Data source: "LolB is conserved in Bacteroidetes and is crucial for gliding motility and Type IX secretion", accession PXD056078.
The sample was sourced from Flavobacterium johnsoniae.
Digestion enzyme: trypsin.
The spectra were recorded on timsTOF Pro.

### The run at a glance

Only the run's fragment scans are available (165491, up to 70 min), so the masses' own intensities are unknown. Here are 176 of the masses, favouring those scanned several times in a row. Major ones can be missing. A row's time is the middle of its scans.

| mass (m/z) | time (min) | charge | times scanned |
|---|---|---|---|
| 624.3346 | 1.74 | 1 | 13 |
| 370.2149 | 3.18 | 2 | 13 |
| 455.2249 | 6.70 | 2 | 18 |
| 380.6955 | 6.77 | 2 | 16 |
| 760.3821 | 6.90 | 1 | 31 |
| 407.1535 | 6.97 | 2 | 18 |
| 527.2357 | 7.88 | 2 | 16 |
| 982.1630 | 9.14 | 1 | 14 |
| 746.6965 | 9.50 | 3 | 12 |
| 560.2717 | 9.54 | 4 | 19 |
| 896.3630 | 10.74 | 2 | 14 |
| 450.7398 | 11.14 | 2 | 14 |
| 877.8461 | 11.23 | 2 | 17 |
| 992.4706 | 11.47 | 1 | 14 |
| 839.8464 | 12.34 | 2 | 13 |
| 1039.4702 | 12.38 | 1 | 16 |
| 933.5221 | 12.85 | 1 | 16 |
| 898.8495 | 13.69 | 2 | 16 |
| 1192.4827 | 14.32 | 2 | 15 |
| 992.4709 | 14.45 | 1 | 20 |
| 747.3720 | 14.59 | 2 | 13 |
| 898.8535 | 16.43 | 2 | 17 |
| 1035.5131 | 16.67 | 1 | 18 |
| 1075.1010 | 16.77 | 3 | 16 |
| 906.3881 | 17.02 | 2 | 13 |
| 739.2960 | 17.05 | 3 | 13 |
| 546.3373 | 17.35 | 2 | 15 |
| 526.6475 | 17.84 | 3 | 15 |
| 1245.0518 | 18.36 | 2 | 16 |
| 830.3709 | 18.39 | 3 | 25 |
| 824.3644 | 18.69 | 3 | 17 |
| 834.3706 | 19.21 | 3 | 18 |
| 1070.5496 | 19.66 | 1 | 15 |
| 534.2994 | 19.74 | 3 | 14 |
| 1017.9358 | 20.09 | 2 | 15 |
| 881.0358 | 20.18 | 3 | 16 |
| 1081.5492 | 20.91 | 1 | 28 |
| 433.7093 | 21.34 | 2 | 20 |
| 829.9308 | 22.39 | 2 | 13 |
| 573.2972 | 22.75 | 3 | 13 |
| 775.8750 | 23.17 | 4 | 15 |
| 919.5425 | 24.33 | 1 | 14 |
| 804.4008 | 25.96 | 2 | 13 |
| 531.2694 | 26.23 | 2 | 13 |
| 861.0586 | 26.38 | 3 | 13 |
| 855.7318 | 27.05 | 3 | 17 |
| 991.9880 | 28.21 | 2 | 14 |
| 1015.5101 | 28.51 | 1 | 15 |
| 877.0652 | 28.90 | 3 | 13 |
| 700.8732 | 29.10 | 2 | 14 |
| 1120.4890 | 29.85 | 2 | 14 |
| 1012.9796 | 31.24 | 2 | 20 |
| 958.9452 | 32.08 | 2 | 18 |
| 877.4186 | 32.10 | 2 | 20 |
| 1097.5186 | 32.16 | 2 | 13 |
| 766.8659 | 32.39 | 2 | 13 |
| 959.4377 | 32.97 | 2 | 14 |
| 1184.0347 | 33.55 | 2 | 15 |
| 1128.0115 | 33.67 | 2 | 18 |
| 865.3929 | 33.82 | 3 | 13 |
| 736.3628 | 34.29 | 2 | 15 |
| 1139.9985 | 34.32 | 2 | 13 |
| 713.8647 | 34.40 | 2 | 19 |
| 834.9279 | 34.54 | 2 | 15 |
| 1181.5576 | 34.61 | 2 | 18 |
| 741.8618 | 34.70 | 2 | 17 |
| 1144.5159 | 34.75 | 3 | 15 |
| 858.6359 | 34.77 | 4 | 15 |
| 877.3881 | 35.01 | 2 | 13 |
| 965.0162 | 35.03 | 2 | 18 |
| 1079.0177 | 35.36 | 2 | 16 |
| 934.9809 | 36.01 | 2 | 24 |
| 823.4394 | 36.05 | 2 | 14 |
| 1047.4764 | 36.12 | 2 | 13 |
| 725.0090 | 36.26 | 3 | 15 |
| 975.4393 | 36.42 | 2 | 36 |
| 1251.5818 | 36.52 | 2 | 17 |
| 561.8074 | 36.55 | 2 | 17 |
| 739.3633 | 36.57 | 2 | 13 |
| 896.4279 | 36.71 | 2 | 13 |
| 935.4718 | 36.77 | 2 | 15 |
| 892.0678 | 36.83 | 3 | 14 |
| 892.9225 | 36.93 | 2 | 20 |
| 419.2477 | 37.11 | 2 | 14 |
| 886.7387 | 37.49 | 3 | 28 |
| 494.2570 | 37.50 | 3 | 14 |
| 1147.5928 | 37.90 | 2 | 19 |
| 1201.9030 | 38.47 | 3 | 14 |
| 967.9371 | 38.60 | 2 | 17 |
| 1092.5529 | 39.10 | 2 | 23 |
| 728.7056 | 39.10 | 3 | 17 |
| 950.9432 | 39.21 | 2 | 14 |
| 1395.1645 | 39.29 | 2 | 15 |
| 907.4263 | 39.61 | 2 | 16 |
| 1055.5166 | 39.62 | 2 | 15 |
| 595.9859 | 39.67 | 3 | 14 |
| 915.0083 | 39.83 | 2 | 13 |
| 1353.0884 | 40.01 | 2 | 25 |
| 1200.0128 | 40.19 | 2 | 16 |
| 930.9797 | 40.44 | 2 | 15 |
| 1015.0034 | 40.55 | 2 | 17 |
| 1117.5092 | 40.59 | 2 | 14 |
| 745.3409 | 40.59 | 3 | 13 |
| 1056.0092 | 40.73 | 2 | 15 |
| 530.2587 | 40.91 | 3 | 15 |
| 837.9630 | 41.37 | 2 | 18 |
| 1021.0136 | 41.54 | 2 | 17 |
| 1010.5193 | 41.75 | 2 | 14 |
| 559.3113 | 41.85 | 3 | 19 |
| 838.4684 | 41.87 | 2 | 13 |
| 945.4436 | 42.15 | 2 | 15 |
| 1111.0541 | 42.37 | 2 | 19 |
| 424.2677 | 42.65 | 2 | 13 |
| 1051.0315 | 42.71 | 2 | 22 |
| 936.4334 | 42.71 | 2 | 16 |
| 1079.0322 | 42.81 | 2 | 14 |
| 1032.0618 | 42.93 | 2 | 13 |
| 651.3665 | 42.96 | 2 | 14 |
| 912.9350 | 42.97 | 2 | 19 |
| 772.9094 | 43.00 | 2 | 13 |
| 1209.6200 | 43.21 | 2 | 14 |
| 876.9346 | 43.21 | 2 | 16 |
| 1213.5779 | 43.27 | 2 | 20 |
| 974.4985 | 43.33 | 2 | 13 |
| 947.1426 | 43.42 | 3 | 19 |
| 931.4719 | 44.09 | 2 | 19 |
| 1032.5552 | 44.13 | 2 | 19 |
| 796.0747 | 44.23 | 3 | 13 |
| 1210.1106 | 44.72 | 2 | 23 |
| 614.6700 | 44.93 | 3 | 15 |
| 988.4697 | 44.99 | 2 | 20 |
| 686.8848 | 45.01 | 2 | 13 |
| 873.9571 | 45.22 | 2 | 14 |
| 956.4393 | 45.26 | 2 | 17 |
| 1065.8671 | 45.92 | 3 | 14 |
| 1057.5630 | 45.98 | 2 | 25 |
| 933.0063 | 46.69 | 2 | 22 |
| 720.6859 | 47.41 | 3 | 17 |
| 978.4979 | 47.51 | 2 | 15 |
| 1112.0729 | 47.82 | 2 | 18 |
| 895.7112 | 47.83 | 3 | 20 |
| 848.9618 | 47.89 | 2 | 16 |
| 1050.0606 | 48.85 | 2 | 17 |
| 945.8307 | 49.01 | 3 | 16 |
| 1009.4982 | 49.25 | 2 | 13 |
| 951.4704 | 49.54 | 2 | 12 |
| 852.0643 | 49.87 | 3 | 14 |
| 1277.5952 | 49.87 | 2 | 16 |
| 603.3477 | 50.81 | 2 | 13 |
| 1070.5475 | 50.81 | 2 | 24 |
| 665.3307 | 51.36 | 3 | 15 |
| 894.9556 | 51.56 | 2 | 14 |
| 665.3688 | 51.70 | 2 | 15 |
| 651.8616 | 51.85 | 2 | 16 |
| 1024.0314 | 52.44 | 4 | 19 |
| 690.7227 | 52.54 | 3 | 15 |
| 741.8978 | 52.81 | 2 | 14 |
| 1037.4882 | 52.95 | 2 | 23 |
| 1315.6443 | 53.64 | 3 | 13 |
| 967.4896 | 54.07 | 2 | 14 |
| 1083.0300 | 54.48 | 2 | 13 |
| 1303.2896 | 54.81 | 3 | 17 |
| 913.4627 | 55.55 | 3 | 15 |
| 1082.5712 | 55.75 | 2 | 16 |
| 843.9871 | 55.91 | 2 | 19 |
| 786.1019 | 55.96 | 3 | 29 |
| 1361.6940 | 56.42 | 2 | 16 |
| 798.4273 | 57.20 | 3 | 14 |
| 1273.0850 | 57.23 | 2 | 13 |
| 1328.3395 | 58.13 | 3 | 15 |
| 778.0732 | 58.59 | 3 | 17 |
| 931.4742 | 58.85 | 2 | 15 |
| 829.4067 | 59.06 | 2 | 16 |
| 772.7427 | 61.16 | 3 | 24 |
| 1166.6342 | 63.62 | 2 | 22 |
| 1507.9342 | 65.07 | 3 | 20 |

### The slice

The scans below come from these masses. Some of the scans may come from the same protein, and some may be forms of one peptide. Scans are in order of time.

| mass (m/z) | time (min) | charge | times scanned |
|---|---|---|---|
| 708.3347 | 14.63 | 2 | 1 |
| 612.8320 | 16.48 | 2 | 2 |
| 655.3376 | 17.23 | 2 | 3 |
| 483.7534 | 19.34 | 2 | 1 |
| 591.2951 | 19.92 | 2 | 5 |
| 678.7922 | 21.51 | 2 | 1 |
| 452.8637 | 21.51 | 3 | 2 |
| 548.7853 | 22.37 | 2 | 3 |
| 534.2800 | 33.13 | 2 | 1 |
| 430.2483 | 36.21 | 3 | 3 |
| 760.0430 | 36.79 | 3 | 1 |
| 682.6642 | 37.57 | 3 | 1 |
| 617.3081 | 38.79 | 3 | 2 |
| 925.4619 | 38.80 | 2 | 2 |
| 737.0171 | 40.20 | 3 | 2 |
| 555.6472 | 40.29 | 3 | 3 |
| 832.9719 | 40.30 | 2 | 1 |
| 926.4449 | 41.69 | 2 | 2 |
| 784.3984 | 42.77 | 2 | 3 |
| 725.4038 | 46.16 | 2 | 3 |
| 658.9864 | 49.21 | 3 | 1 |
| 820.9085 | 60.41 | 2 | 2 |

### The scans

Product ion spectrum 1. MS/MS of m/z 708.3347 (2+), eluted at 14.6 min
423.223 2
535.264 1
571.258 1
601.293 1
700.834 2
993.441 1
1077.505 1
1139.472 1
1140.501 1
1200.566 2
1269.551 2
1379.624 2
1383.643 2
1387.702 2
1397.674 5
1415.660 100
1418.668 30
Fragment assignments: {"y3 +FEK": 423.223, "y9": 1200.566, "b8": 993.441, "b9 +F": 1140.501, "b10 +E": 1269.551, "parent": 1415.660}
Likeliest peptide: SQQTNRYDFEK
ID confidence: 0.90

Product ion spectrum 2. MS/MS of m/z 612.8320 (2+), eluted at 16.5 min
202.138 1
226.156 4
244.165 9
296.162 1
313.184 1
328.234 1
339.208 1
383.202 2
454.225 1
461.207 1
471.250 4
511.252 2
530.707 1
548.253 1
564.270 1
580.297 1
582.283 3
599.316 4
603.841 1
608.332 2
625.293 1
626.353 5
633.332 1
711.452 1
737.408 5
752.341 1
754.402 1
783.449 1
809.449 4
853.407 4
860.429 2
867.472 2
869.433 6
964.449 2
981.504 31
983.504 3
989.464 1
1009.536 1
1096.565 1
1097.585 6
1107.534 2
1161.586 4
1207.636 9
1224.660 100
Fragment assignments: {"y2 +PK": 244.165, "y6": 626.353, "y7 +Q": 754.402, "y8 +D": 869.433, "y10 +NL": 1096.565, "b4": 471.250, "b5 +Q": 599.316, "b7 +PL": 809.449, "b9 +GD": 981.504, "y2-H2O": 226.156, "y6-H2O": 608.332, "b3-NH3": 339.208, "b4-NH3": 454.225, "b5-NH3": 582.283, "a3": 328.234, "parent": 1224.660}
Likeliest peptide: KNLDQPLGDPK
ID confidence: 0.99

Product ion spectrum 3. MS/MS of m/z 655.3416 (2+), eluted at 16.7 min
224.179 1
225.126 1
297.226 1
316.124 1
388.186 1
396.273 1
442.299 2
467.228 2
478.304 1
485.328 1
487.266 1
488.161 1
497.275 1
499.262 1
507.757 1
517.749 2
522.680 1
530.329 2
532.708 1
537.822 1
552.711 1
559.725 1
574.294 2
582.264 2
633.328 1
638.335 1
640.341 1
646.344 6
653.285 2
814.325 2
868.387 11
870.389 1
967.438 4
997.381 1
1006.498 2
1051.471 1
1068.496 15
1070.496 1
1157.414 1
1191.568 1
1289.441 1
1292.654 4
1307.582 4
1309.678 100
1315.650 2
Fragment assignments: {"y3 +YER": 467.228, "y5 +AD": 653.285, "y7 +SQ": 868.387, "y8 +V": 967.438, "y9 +T": 1068.496, "b4": 442.299, "y9-NH3": 1051.471, "b2-H2O": 224.179, "parent-H2O 2+": 646.344, "parent": 1309.678}
Likeliest peptide: KITVSQADYER
ID confidence: 0.99

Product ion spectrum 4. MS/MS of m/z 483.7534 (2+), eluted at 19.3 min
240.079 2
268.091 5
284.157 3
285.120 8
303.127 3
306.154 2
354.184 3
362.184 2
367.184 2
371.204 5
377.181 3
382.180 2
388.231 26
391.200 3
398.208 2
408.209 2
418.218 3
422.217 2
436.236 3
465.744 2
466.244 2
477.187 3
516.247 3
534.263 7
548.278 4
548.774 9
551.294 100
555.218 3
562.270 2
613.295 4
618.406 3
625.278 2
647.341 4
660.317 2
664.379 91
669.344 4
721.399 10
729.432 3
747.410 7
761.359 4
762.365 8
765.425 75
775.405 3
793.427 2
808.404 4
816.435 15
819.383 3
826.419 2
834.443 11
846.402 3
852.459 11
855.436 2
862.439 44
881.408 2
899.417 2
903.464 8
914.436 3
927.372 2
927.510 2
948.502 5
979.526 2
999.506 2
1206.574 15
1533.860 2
Fragment assignments: {"y3 +NVR": 388.231, "y4 +Y": 551.294, "y5 +L": 664.379, "y6 +T": 765.425, "y7 +S": 852.459, "b3 +NST": 303.127, "y3-NH3": 371.204, "y4-NH3": 534.263, "y6-H2O": 747.410, "y7-H2O": 834.443, "y7-NH3 2+": 418.218, "b3-H2O": 285.120, "b4-H2O": 398.208, "YNV internal": 377.181, "LYN internal": 391.200}
Likeliest peptide: NSTLYNVR
ID confidence: 0.99

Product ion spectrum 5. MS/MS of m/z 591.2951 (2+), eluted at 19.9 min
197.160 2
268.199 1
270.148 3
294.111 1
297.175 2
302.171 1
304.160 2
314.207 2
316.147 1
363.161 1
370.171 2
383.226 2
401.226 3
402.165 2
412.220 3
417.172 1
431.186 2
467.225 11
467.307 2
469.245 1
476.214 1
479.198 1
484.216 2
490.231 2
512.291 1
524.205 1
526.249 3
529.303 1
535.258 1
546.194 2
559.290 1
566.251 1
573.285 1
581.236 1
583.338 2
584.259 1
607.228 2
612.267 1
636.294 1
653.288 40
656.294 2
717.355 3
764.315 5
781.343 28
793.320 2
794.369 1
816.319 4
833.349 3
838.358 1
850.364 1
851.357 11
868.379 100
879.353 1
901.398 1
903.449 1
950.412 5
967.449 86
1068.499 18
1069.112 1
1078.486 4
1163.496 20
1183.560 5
Relative to scan 3, this peptide measures about 128.09 Da lighter. Recurring here: scan 3's y3, y5, y7, y8 and y9. Moved by the same mass: scan 3's b4 to 314.207 (b3 here).
Fragment assignments: {"y2 +ER": 304.160, "y3 +Y": 467.225, "y5 +AD": 653.288, "y6 +Q": 781.343, "y7 +S": 868.379, "y8 +V": 967.449, "y9 +T": 1068.499, "b3 +ITV": 314.207, "b5 +SQ": 529.303, "y6-NH3": 764.315, "y7-H2O": 850.364, "y7-NH3": 851.357, "y8-NH3": 950.412, "b4-H2O": 383.226, "SQAD internal": 402.165}
Likeliest peptide: ITVSQADYER
ID confidence: 0.99

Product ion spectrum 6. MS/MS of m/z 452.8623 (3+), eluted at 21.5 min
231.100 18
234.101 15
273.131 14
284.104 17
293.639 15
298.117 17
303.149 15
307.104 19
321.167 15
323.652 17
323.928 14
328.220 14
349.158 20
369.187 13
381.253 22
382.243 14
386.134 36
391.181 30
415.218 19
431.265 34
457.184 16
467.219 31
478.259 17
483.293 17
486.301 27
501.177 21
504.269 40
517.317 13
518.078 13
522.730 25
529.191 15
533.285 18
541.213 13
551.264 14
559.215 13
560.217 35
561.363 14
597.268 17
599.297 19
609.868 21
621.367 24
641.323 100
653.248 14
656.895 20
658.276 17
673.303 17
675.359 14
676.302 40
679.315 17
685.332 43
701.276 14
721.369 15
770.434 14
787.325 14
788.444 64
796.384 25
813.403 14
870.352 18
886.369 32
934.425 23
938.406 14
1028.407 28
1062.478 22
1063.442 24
Fragment assignments: {"y3 +DEK": 391.181, "y4 +L": 504.269, "y5 +H": 641.323, "y5 2+": 321.167, "y7 2+ +EY": 467.219, "y8 +E": 1062.478, "y9 2+ +M": 597.268, "b8 2+": 541.213, "y8-H2O 2+": 522.730, "EEYH internal": 559.215}
Likeliest peptide: YMEEYHLDEK
ID confidence: 0.99

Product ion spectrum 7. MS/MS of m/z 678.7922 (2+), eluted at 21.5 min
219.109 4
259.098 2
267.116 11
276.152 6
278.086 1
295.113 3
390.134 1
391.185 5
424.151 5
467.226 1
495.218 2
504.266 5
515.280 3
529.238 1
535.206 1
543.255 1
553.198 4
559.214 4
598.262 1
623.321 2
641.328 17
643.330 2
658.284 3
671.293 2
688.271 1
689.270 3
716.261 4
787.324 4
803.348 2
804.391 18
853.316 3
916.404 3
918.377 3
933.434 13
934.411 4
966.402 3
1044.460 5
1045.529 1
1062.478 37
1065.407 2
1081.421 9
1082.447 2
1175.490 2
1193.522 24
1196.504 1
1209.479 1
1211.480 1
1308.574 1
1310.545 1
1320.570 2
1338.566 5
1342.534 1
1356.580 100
Same neutral mass as scan 6, in a different charge state and at about the same time. Recurring here: that scan's y3, y4, y5, y7 2+ and y8.
Fragment assignments: {"y2 +EK": 276.152, "y3 +D": 391.185, "y4 +L": 504.266, "y5 +H": 641.328, "y6 +Y": 804.391, "y7 +E": 933.434, "y7 2+": 467.226, "y8 +E": 1062.478, "y9 +M": 1193.522, "b2 +YM": 295.113, "b3 +E": 424.151, "b4 +E": 553.198, "b5 +Y": 716.261, "b6 +H": 853.316, "b7 +L": 966.402, "b8 +D": 1081.421, "y5-H2O": 623.321, "y7-NH3": 916.404, "y8-H2O": 1044.460, "y9-H2O": 1175.490, "a2": 267.116, "a5": 688.271, "parent": 1356.580, "MEE internal": 390.134, "HLDE internal": 495.218, "YHLD internal": 529.238, "EYHL internal": 543.255, "EEYH internal": 559.214}
Likeliest peptide: YMEEYHLDEK
ID confidence: 0.99

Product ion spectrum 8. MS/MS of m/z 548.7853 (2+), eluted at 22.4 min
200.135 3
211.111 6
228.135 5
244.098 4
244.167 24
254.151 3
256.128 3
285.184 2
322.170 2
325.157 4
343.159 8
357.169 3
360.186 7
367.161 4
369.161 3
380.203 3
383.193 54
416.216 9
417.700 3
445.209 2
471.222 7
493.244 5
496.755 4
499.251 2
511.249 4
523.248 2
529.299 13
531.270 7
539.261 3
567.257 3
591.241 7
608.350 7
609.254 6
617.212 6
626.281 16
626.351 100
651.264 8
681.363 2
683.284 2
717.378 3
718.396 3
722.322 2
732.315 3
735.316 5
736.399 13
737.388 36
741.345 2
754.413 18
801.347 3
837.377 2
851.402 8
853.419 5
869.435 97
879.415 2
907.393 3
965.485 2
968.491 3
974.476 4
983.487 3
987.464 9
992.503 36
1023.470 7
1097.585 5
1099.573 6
Relative to scan 2, this peptide measures about 128.09 Da lighter. Shared peaks include that scan's y2, y6, y7 and y8. Moved by the same mass: scan 2's b4 to 343.159 (b3 here), b5 to 471.222 (b4 here), b7 to 681.363 (b6 here), b9 to 853.419 (b8 here).
Fragment assignments: {"y2 +PK": 244.167, "y4 +GD": 416.216, "y5 +L": 529.299, "y6 +P": 626.351, "y7 +Q": 754.413, "y8 +D": 869.435, "b2 +NL": 228.135, "b3 +D": 343.159, "b4 +Q": 471.222, "b6 +PL": 681.363, "b8 +GD": 853.419, "y6-H2O": 608.350, "y7-H2O": 736.399, "y7-NH3": 737.388, "y9-NH3": 965.485, "b2-NH3": 211.111, "b3-H2O": 325.157, "PLGD internal": 383.193}
Likeliest peptide: NLDQPLGDPK
ID confidence: 0.99

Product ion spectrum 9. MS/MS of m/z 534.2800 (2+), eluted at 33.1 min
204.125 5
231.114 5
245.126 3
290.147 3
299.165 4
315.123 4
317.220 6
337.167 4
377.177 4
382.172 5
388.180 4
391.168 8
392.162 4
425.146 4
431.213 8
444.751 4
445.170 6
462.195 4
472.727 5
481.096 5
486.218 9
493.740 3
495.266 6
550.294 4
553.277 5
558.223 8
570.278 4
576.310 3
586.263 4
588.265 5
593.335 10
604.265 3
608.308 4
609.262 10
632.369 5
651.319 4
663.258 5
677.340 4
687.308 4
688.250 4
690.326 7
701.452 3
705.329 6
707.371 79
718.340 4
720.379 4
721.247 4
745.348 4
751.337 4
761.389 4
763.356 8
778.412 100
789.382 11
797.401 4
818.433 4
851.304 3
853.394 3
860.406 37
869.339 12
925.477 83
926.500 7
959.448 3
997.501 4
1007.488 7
Fragment assignments: {"y3 +IGK": 317.220, "y5 +EF": 593.335, "y6 +N": 707.371, "y7 +A": 778.412, "y8 +F": 925.477, "b3 +AAF": 290.147, "b6 +ANE": 604.265, "b7 +F": 751.337, "y5-NH3": 576.310, "y7-NH3": 761.389, "b6-H2O": 586.263, "FANE internal": 462.195}
Likeliest peptide: AAFANEFIGK
ID confidence: 0.75
Not ruled out: AAFANEFLGK (0.25)

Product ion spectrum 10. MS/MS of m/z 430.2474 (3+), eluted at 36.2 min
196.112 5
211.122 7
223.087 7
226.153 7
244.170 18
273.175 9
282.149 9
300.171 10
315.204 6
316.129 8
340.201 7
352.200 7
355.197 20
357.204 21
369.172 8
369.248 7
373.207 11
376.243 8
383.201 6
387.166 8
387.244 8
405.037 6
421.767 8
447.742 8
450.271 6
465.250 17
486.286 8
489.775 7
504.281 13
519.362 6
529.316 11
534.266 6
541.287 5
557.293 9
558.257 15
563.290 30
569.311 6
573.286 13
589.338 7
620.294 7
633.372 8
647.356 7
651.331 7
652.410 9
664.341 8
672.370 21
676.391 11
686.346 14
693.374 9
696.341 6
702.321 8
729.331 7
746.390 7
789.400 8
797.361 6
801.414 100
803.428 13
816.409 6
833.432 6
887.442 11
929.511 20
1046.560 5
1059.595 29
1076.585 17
Fragment assignments: {"y2 +PK": 244.170, "y3 +E": 373.207, "y4 +I": 486.286, "y5 +W": 672.370, "y6 +E": 801.414, "y7 +K": 929.511, "y7 2+": 465.250, "y8 +F": 1076.585, "y2-H2O": 226.153, "y3-H2O": 355.197, "VFKE internal": 504.281, "EWIE internal": 558.257}
Likeliest peptide: IVFKEWIEPK
ID confidence: 0.99

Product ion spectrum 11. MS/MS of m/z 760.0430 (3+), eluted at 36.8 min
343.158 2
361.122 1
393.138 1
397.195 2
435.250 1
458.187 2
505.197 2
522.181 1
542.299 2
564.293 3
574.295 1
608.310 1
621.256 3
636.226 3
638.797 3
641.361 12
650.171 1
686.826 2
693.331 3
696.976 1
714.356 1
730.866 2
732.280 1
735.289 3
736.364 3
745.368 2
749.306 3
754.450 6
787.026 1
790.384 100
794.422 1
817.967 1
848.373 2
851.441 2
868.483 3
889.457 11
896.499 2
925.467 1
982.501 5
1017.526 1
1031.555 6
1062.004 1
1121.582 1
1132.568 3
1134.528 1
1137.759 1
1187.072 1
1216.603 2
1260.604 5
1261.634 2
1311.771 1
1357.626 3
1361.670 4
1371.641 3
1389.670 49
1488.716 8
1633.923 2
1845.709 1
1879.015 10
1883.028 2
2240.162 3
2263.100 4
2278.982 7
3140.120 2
Fragment assignments: {"y4": 564.293, "y5 +E": 693.331, "y6 +P": 790.384, "y7 +V": 889.457, "y15 2+": 925.467, "b5": 542.299, "b6 +V": 641.361, "b7 +I": 754.450, "b8 +N": 868.483, "b9 +Y": 1031.555, "b11 +DN": 1260.604, "b12 +E": 1389.670, "b13 +V": 1488.716, "b12-H2O": 1371.641, "b12-NH3 2+": 686.826, "b13-NH3 2+": 736.364, "a12": 1361.670, "DNEV internal": 458.187, "YDNE internal": 522.181}
Likeliest peptide: NADKLVINYDNEVPEFNQR
ID confidence: 0.99

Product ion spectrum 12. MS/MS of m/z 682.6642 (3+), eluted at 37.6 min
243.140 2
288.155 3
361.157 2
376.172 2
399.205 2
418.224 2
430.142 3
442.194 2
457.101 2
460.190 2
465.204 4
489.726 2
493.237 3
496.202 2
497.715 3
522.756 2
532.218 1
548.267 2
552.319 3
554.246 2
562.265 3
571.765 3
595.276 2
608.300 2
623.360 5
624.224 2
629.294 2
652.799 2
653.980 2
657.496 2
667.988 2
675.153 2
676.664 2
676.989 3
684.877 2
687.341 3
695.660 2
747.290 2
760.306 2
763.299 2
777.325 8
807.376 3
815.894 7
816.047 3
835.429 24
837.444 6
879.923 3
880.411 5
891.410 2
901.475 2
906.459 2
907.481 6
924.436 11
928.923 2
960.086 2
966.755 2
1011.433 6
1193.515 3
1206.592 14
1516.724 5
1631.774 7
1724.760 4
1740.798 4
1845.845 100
Fragment assignments: {"y4": 552.319, "y5 +A": 623.360, "y7 +PD": 835.429, "y7 2+": 418.224, "y8 +A": 906.459, "y10 +HY": 1206.592, "y12 +YF": 1516.724, "y13 2+ +N": 815.894, "y14 2+ +Q": 879.923, "y15 +S": 1845.845, "b3 +SLS": 288.155, "y10-NH3 2+": 595.276, "y13-NH3 2+": 807.376, "b10-H2O": 1193.515, "b15-H2O": 1740.798, "parent-H2O 3+": 676.664, "parent-NH3 3+": 676.989}
Likeliest peptide: SLSQNYFHYAPDATYLR
ID confidence: 0.99

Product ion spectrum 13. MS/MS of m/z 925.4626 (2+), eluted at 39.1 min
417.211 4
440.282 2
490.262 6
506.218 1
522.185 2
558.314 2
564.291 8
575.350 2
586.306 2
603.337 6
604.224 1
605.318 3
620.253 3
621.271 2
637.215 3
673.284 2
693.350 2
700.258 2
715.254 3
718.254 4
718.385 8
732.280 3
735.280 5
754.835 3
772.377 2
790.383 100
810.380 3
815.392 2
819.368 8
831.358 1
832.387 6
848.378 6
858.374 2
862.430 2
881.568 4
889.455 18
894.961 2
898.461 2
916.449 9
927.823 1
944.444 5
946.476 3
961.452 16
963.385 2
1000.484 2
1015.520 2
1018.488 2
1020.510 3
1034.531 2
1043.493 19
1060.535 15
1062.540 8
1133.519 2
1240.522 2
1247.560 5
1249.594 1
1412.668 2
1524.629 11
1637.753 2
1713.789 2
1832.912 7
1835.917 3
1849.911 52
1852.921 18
Relative to scan 11, the neutral mass is about 428.20 Da lighter. Shared peaks include that scan's y4, y6 and y7. Shifted by that mass: scan 11's b8 to 440.282 (b4 here), b12 to 961.452 (b8 here), b13 to 1060.535 (b9 here).
Fragment assignments: {"y4": 564.291, "y6 +PE": 790.383, "y7 +V": 889.455, "y8 +E": 1018.488, "y10 +DN": 1247.560, "y13 +INY": 1637.753, "y13 2+": 819.368, "b4": 440.282, "b6 +YD": 718.385, "b8 +NE": 961.452, "b9 +V": 1060.535, "y6-H2O": 772.377, "y8-H2O": 1000.484, "y13-H2O 2+": 810.380, "b7-NH3": 815.392, "b8-NH3": 944.444, "b9-NH3": 1043.493, "parent-H2O 2+": 916.449, "parent": 1849.911, "VINY internal": 490.262, "YDNE internal": 522.185}
Likeliest peptide: LVINYDNEVPEFNQR
ID confidence: 0.99

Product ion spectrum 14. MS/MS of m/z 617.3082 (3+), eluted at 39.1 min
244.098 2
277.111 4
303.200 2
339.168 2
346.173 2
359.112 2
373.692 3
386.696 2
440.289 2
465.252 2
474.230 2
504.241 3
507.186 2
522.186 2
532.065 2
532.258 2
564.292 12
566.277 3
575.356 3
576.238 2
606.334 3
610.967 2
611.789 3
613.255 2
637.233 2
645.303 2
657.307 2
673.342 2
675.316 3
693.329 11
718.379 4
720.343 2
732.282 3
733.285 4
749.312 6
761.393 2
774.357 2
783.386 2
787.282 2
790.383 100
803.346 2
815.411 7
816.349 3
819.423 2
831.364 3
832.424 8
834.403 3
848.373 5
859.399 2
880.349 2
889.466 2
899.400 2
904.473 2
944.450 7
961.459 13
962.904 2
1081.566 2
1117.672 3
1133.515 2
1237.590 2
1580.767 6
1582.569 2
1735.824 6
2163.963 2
Same neutral mass as scan 13, in a different charge state and at about the same time. Shared peaks include scan 13's b4, b6, b8, y4, y6 and y7.
Fragment assignments: {"y4": 564.292, "y5 +E": 693.329, "y6 +P": 790.383, "y7 +V": 889.466, "b4": 440.289, "b6 +YD": 718.379, "b7 +N": 832.424, "b8 +E": 961.459, "y5-H2O": 675.316, "y6-H2O 2+": 386.696, "b8-NH3": 944.450, "NYDN internal": 507.186, "YDNE internal": 522.186}
Likeliest peptide: LVINYDNEVPEFNQR
ID confidence: 0.99

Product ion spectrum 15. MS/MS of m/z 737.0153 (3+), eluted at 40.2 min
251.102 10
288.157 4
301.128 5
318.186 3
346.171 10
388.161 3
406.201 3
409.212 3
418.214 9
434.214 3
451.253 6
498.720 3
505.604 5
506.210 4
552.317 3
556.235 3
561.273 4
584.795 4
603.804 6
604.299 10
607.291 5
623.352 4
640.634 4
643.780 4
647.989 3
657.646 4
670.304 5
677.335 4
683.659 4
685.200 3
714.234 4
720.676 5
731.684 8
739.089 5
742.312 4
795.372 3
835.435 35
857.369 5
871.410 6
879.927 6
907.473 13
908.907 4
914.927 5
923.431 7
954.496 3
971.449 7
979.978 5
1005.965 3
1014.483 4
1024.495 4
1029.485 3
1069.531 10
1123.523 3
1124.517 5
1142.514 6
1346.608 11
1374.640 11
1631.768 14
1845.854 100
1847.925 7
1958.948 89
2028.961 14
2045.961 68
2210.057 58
Relative to scan 12, this peptide measures about 163.05 Da heavier. Recurring here: that scan's y4, y5, y7, y7 2+, y14 2+ and y15. Shifted by that mass: that scan's y8 to 1069.531 (y9 here).
Fragment assignments: {"y4": 552.317, "y5 +A": 623.352, "y7 +PD": 835.435, "y7 2+": 418.214, "y9 +YA": 1069.531, "y10 2+ +H": 603.804, "y11 2+ +F": 677.335, "y14 2+ +QNY": 879.927, "y15 +S": 1845.854, "y15 2+": 923.431, "y16 +L": 1958.948, "y16 2+": 979.978, "y17 +S": 2045.961, "b2 +YS": 251.102, "y7-H2O 2+": 409.212, "y14-NH3 2+": 871.410, "y15-NH3 2+": 914.927, "y16-NH3 2+": 971.449, "y17-NH3": 2028.961, "y17-H2O 2+": 1014.483, "b3-H2O": 346.171, "b5-H2O": 561.273, "b10-NH3 2+": 643.780, "SLS internal": 288.157, "HY internal": 301.128}
Likeliest peptide: YSLSQNYFHYAPDATYLR
ID confidence: 0.99

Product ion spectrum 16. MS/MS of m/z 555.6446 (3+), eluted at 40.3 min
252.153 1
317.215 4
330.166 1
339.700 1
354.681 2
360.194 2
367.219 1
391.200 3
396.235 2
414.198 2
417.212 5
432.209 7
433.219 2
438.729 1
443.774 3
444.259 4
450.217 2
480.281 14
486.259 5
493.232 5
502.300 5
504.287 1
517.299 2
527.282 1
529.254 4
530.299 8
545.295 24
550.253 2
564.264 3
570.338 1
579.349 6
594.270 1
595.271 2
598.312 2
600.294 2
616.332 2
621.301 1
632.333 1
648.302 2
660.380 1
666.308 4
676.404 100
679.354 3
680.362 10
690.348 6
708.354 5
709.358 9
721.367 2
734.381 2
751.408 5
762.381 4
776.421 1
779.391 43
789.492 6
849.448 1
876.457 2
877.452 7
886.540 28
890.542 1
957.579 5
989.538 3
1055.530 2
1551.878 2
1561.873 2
Fragment assignments: {"y3 +GLK": 317.215, "y4 +Y": 480.281, "y5 +V": 579.349, "y6 +P": 676.404, "y7 +I": 789.492, "y8 +P": 886.540, "y8 2+": 443.774, "y9 +A": 957.579, "b4": 432.209, "b5 +I": 545.295, "b6 +Y": 708.354, "b6 2+": 354.681, "b7 +A": 779.391, "b8 +P": 876.457, "b8 2+": 438.729, "b9 +I": 989.538, "b4-H2O": 414.198, "b5-H2O": 527.282, "b6-H2O": 690.348, "b7-NH3": 762.381, "b9-H2O 2+": 486.259, "b14-NH3 2+": 751.408, "a5": 517.299, "a6": 680.362, "TDI internal": 330.166, "PVY internal": 360.194, "PVYG internal": 417.212, "TDIY internal": 493.232, "PVYGL internal": 530.299}
Likeliest peptide: SKTDIYAPIPVYGLK
ID confidence: 0.99

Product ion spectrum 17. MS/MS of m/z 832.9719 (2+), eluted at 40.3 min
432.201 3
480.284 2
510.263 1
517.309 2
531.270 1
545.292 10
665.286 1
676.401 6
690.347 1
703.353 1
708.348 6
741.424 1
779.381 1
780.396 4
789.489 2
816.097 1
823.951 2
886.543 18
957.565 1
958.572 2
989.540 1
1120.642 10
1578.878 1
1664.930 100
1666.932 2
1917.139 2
Same neutral mass as scan 16, in a different charge state and at about the same time. The peaks in common include scan 16's b6, b7, b9, y4, y6, y7, y8 and y9.
Fragment assignments: {"y4": 480.284, "y6 +PV": 676.401, "y7 +I": 789.489, "y8 +P": 886.543, "y9 +A": 957.565, "y10 +Y": 1120.642, "b4": 432.201, "b5 +I": 545.292, "b6 +Y": 708.348, "b7 +A": 779.381, "b9 +PI": 989.540, "b6-H2O": 690.347, "parent-H2O 2+": 823.951, "parent": 1664.930}
Likeliest peptide: SKTDIYAPIPVYGLK
ID confidence: 0.99

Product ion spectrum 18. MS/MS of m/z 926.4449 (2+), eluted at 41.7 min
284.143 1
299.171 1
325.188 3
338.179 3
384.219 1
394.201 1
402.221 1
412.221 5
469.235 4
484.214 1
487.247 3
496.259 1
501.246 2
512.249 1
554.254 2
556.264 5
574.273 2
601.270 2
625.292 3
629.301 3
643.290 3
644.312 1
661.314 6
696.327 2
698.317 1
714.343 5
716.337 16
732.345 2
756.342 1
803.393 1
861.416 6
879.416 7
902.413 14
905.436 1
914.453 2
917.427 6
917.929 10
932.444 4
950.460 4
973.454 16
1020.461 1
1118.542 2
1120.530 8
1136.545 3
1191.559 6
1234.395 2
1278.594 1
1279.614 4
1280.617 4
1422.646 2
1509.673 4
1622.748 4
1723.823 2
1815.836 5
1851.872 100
Fragment assignments: {"y2 +YR": 338.179, "y3 +Y": 501.246, "y4 +Q": 629.301, "y5 +S": 716.337, "y6 +W": 902.413, "y7 +A": 973.454, "y8 +F": 1120.530, "y9 +A": 1191.559, "y10 +S": 1278.594, "y12 +GS": 1422.646, "y13 +S": 1509.673, "y14 +L": 1622.748, "y15 +T": 1723.823, "b6": 487.247, "b7 +S": 574.273, "b8 +S": 661.314, "b9 +A": 732.345, "b10 +F": 879.416, "b11 +A": 950.460, "b12 +W": 1136.545, "y3-NH3": 484.214, "y5-H2O": 698.317, "b4-H2O": 325.188, "b5-H2O": 412.221, "b6-H2O": 469.235, "b7-H2O": 556.264, "b9-H2O": 714.343, "b10-H2O": 861.416, "b11-H2O": 932.444, "b12-H2O": 1118.542, "parent-H2O 2+": 917.427, "parent-NH3 2+": 917.929, "parent": 1851.872}
Likeliest peptide: AGTLSGSSAFAWSQYYR
ID confidence: 0.99

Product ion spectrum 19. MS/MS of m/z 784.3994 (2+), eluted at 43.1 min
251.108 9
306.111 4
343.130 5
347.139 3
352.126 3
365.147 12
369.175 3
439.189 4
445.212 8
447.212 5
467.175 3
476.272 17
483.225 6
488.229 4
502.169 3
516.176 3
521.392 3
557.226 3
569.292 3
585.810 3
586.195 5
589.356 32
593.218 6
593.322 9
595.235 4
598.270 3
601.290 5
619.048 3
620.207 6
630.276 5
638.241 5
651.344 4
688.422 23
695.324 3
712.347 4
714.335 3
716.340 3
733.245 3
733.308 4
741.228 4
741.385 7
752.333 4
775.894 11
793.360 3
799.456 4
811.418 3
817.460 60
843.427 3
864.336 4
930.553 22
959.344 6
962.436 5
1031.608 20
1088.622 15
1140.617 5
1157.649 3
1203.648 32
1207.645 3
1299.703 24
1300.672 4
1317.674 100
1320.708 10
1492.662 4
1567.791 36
Fragment assignments: {"y4": 476.272, "y5 +L": 589.356, "y6 +V": 688.422, "y7 +E": 817.460, "y8 +I": 930.553, "y9 +T": 1031.608, "y10 +G": 1088.622, "y11 +N(deam)": 1203.648, "y12 +N": 1317.674, "b3 +SYN": 365.147, "b6 +N(deam)GT": 638.241, "y7-H2O": 799.456, "y11-H2O 2+": 593.322, "y12-NH3": 1300.672, "b3-H2O": 347.139, "b7-H2O": 733.308, "parent-NH3 2+": 775.894, "parent": 1567.791}
Likeliest peptide: SYNN(deam)GTIEVLTDLK
ID confidence: 0.99

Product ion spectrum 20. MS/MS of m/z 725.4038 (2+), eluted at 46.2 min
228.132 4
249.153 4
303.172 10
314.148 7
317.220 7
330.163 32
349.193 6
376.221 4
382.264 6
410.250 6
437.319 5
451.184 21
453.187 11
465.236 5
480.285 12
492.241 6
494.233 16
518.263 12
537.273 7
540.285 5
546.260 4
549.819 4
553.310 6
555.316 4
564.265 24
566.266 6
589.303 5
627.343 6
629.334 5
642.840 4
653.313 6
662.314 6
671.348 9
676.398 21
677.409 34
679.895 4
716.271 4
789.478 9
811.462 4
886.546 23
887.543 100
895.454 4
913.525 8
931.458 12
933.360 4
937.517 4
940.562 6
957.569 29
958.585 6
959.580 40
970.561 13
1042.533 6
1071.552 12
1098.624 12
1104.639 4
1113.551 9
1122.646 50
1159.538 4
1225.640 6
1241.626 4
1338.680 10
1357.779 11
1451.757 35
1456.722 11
Relative to scan 16, this peptide measures about 215.12 Da lighter. Shared peaks include that scan's y3, y4, y6, y7, y8 and y9. Shifted by that mass: scan 16's b7 to 564.265 (b5 here).
Fragment assignments: {"y3 +GLK": 317.220, "y4 +Y": 480.285, "y6 +PV": 676.398, "y7 +I": 789.478, "y8 +P": 886.546, "y9 +A": 957.569, "b3 +TDI": 330.163, "b5 +YA": 564.265, "y9-NH3": 940.562, "b5-H2O": 546.260, "PIPVYG internal": 627.343}
Likeliest peptide: TDIYAPIPVYGLK
ID confidence: 0.99

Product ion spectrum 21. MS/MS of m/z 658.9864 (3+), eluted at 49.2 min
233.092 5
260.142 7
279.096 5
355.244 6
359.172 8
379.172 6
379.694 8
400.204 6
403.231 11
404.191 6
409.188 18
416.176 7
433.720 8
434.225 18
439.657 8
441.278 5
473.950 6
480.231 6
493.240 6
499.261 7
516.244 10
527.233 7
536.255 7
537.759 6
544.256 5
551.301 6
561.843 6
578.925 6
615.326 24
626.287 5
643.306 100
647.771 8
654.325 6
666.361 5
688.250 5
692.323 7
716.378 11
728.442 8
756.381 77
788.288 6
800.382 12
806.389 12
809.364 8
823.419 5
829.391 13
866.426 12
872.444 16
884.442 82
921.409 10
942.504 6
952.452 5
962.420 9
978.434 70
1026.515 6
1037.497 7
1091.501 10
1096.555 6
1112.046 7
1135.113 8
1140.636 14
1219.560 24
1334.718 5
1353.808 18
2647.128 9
Fragment assignments: {"y3 +MMK": 409.188, "y4 +A": 480.231, "y5 +Y": 643.306, "y6 +I": 756.381, "y7 +Q": 884.442, "y8 2+ +I": 499.261, "y14 2+": 866.426, "b4": 544.256, "b6 +VY": 806.389, "b7 +D": 921.409, "b8 +G": 978.434, "b9 +I": 1091.501, "b10 +Q": 1219.560, "y2-H2O": 260.142, "y9-NH3": 1037.497, "y13-H2O 2+": 800.382, "b4-NH3": 527.233, "b5-NH3": 626.287, "YD internal": 279.096}
Likeliest peptide: KDNWVYDGIQIYAMMK
ID confidence: 0.99

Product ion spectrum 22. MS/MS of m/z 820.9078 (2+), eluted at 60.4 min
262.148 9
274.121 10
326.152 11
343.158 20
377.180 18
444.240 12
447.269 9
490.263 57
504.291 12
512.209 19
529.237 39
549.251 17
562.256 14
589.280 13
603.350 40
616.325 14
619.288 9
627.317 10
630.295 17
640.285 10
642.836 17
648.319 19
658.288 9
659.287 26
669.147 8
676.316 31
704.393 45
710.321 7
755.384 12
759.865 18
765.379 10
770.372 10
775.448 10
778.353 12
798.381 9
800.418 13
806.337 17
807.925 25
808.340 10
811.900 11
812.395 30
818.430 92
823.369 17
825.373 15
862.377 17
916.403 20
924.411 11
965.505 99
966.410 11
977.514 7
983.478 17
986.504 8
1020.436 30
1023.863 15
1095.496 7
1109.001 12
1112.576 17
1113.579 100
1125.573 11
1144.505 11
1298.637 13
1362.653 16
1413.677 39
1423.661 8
Fragment assignments: {"y2 +SR": 262.148, "y3 +D": 377.180, "y4 +I": 490.263, "y5 +I": 603.350, "y6 +T": 704.393, "y7 +N": 818.430, "y8 +F": 965.505, "y9 +F": 1112.576, "y10 +W": 1298.637, "y11 +D": 1413.677, "b3 +NLD": 343.158, "b4 +W": 529.237, "b5 +F": 676.316, "b6 +F": 823.369, "y7-H2O": 800.418, "y12-NH3 2+": 755.384, "b4-NH3": 512.209, "b5-H2O": 658.288, "b5-NH3": 659.287, "b6-NH3": 806.337, "b11-NH3": 1362.653, "parent-H2O 2+": 811.900, "parent-NH3 2+": 812.395}
Likeliest peptide: NLDWFFNTIIDSR
ID confidence: 0.99

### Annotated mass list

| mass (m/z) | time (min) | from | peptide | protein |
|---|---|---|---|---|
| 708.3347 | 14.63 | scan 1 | SQQTNRYDFEK | Aminopeptidase (A5FBB6) |
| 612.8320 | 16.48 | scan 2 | KNLDQPLGDPK | Aminopeptidase (A5FBB6) |
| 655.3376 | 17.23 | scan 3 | KITVSQADYER | Aminopeptidase (A5FBB6) |
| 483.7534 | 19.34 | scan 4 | NSTLYNVR | Aminopeptidase (A5FBB6) |
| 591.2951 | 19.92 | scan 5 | ITVSQADYER | Aminopeptidase (A5FBB6) |
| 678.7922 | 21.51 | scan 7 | YMEEYHLDEK | Aminopeptidase (A5FBB6) |
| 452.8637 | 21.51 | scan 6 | YMEEYHLDEK | Aminopeptidase (A5FBB6) |
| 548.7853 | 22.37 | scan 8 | NLDQPLGDPK | Aminopeptidase (A5FBB6) |
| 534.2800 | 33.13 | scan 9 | AAFANEFIGK (I or L uncertain) | Aminopeptidase (A5FBB6) |
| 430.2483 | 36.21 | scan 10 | IVFKEWIEPK | Aminopeptidase (A5FBB6) |
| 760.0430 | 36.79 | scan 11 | NADKLVINYDNEVPEFNQR | Aminopeptidase (A5FBB6) |
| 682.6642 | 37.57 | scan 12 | SLSQNYFHYAPDATYLR | Aminopeptidase (A5FBB6) |
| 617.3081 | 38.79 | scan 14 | LVINYDNEVPEFNQR | Aminopeptidase (A5FBB6) |
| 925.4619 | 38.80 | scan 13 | LVINYDNEVPEFNQR | Aminopeptidase (A5FBB6) |
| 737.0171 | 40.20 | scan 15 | YSLSQNYFHYAPDATYLR | Aminopeptidase (A5FBB6) |
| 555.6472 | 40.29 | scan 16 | SKTDIYAPIPVYGLK | Aminopeptidase (A5FBB6) |
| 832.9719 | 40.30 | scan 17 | SKTDIYAPIPVYGLK | Aminopeptidase (A5FBB6) |
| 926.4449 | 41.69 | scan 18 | AGTLSGSSAFAWSQYYR | Aminopeptidase (A5FBB6) |
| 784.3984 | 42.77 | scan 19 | SYNN(deam)GTIEVLTDLK | Aminopeptidase (A5FBB6) |
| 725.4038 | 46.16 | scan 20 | TDIYAPIPVYGLK | Aminopeptidase (A5FBB6) |
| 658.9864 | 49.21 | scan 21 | KDNWVYDGIQIYAMMK | Aminopeptidase (A5FBB6) |
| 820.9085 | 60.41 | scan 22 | NLDWFFNTIIDSR | Aminopeptidase (A5FBB6) |

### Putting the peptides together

- Scans 1, 2, 3, 4, 5, 6, 7, 8, 9, 10, 11, 12, 13, 14, 15, 16, 17, 18, 19, 20, 21 and 22: 19 peptides of Aminopeptidase (Fjoh_4511, A5FBB6). These scans cover residues 222-235, 252-261, 266-276, 321-346, 381-391, 436-446, 455-467, 490-504, 508-517, 529-547 and 621-663 of its 915 residues.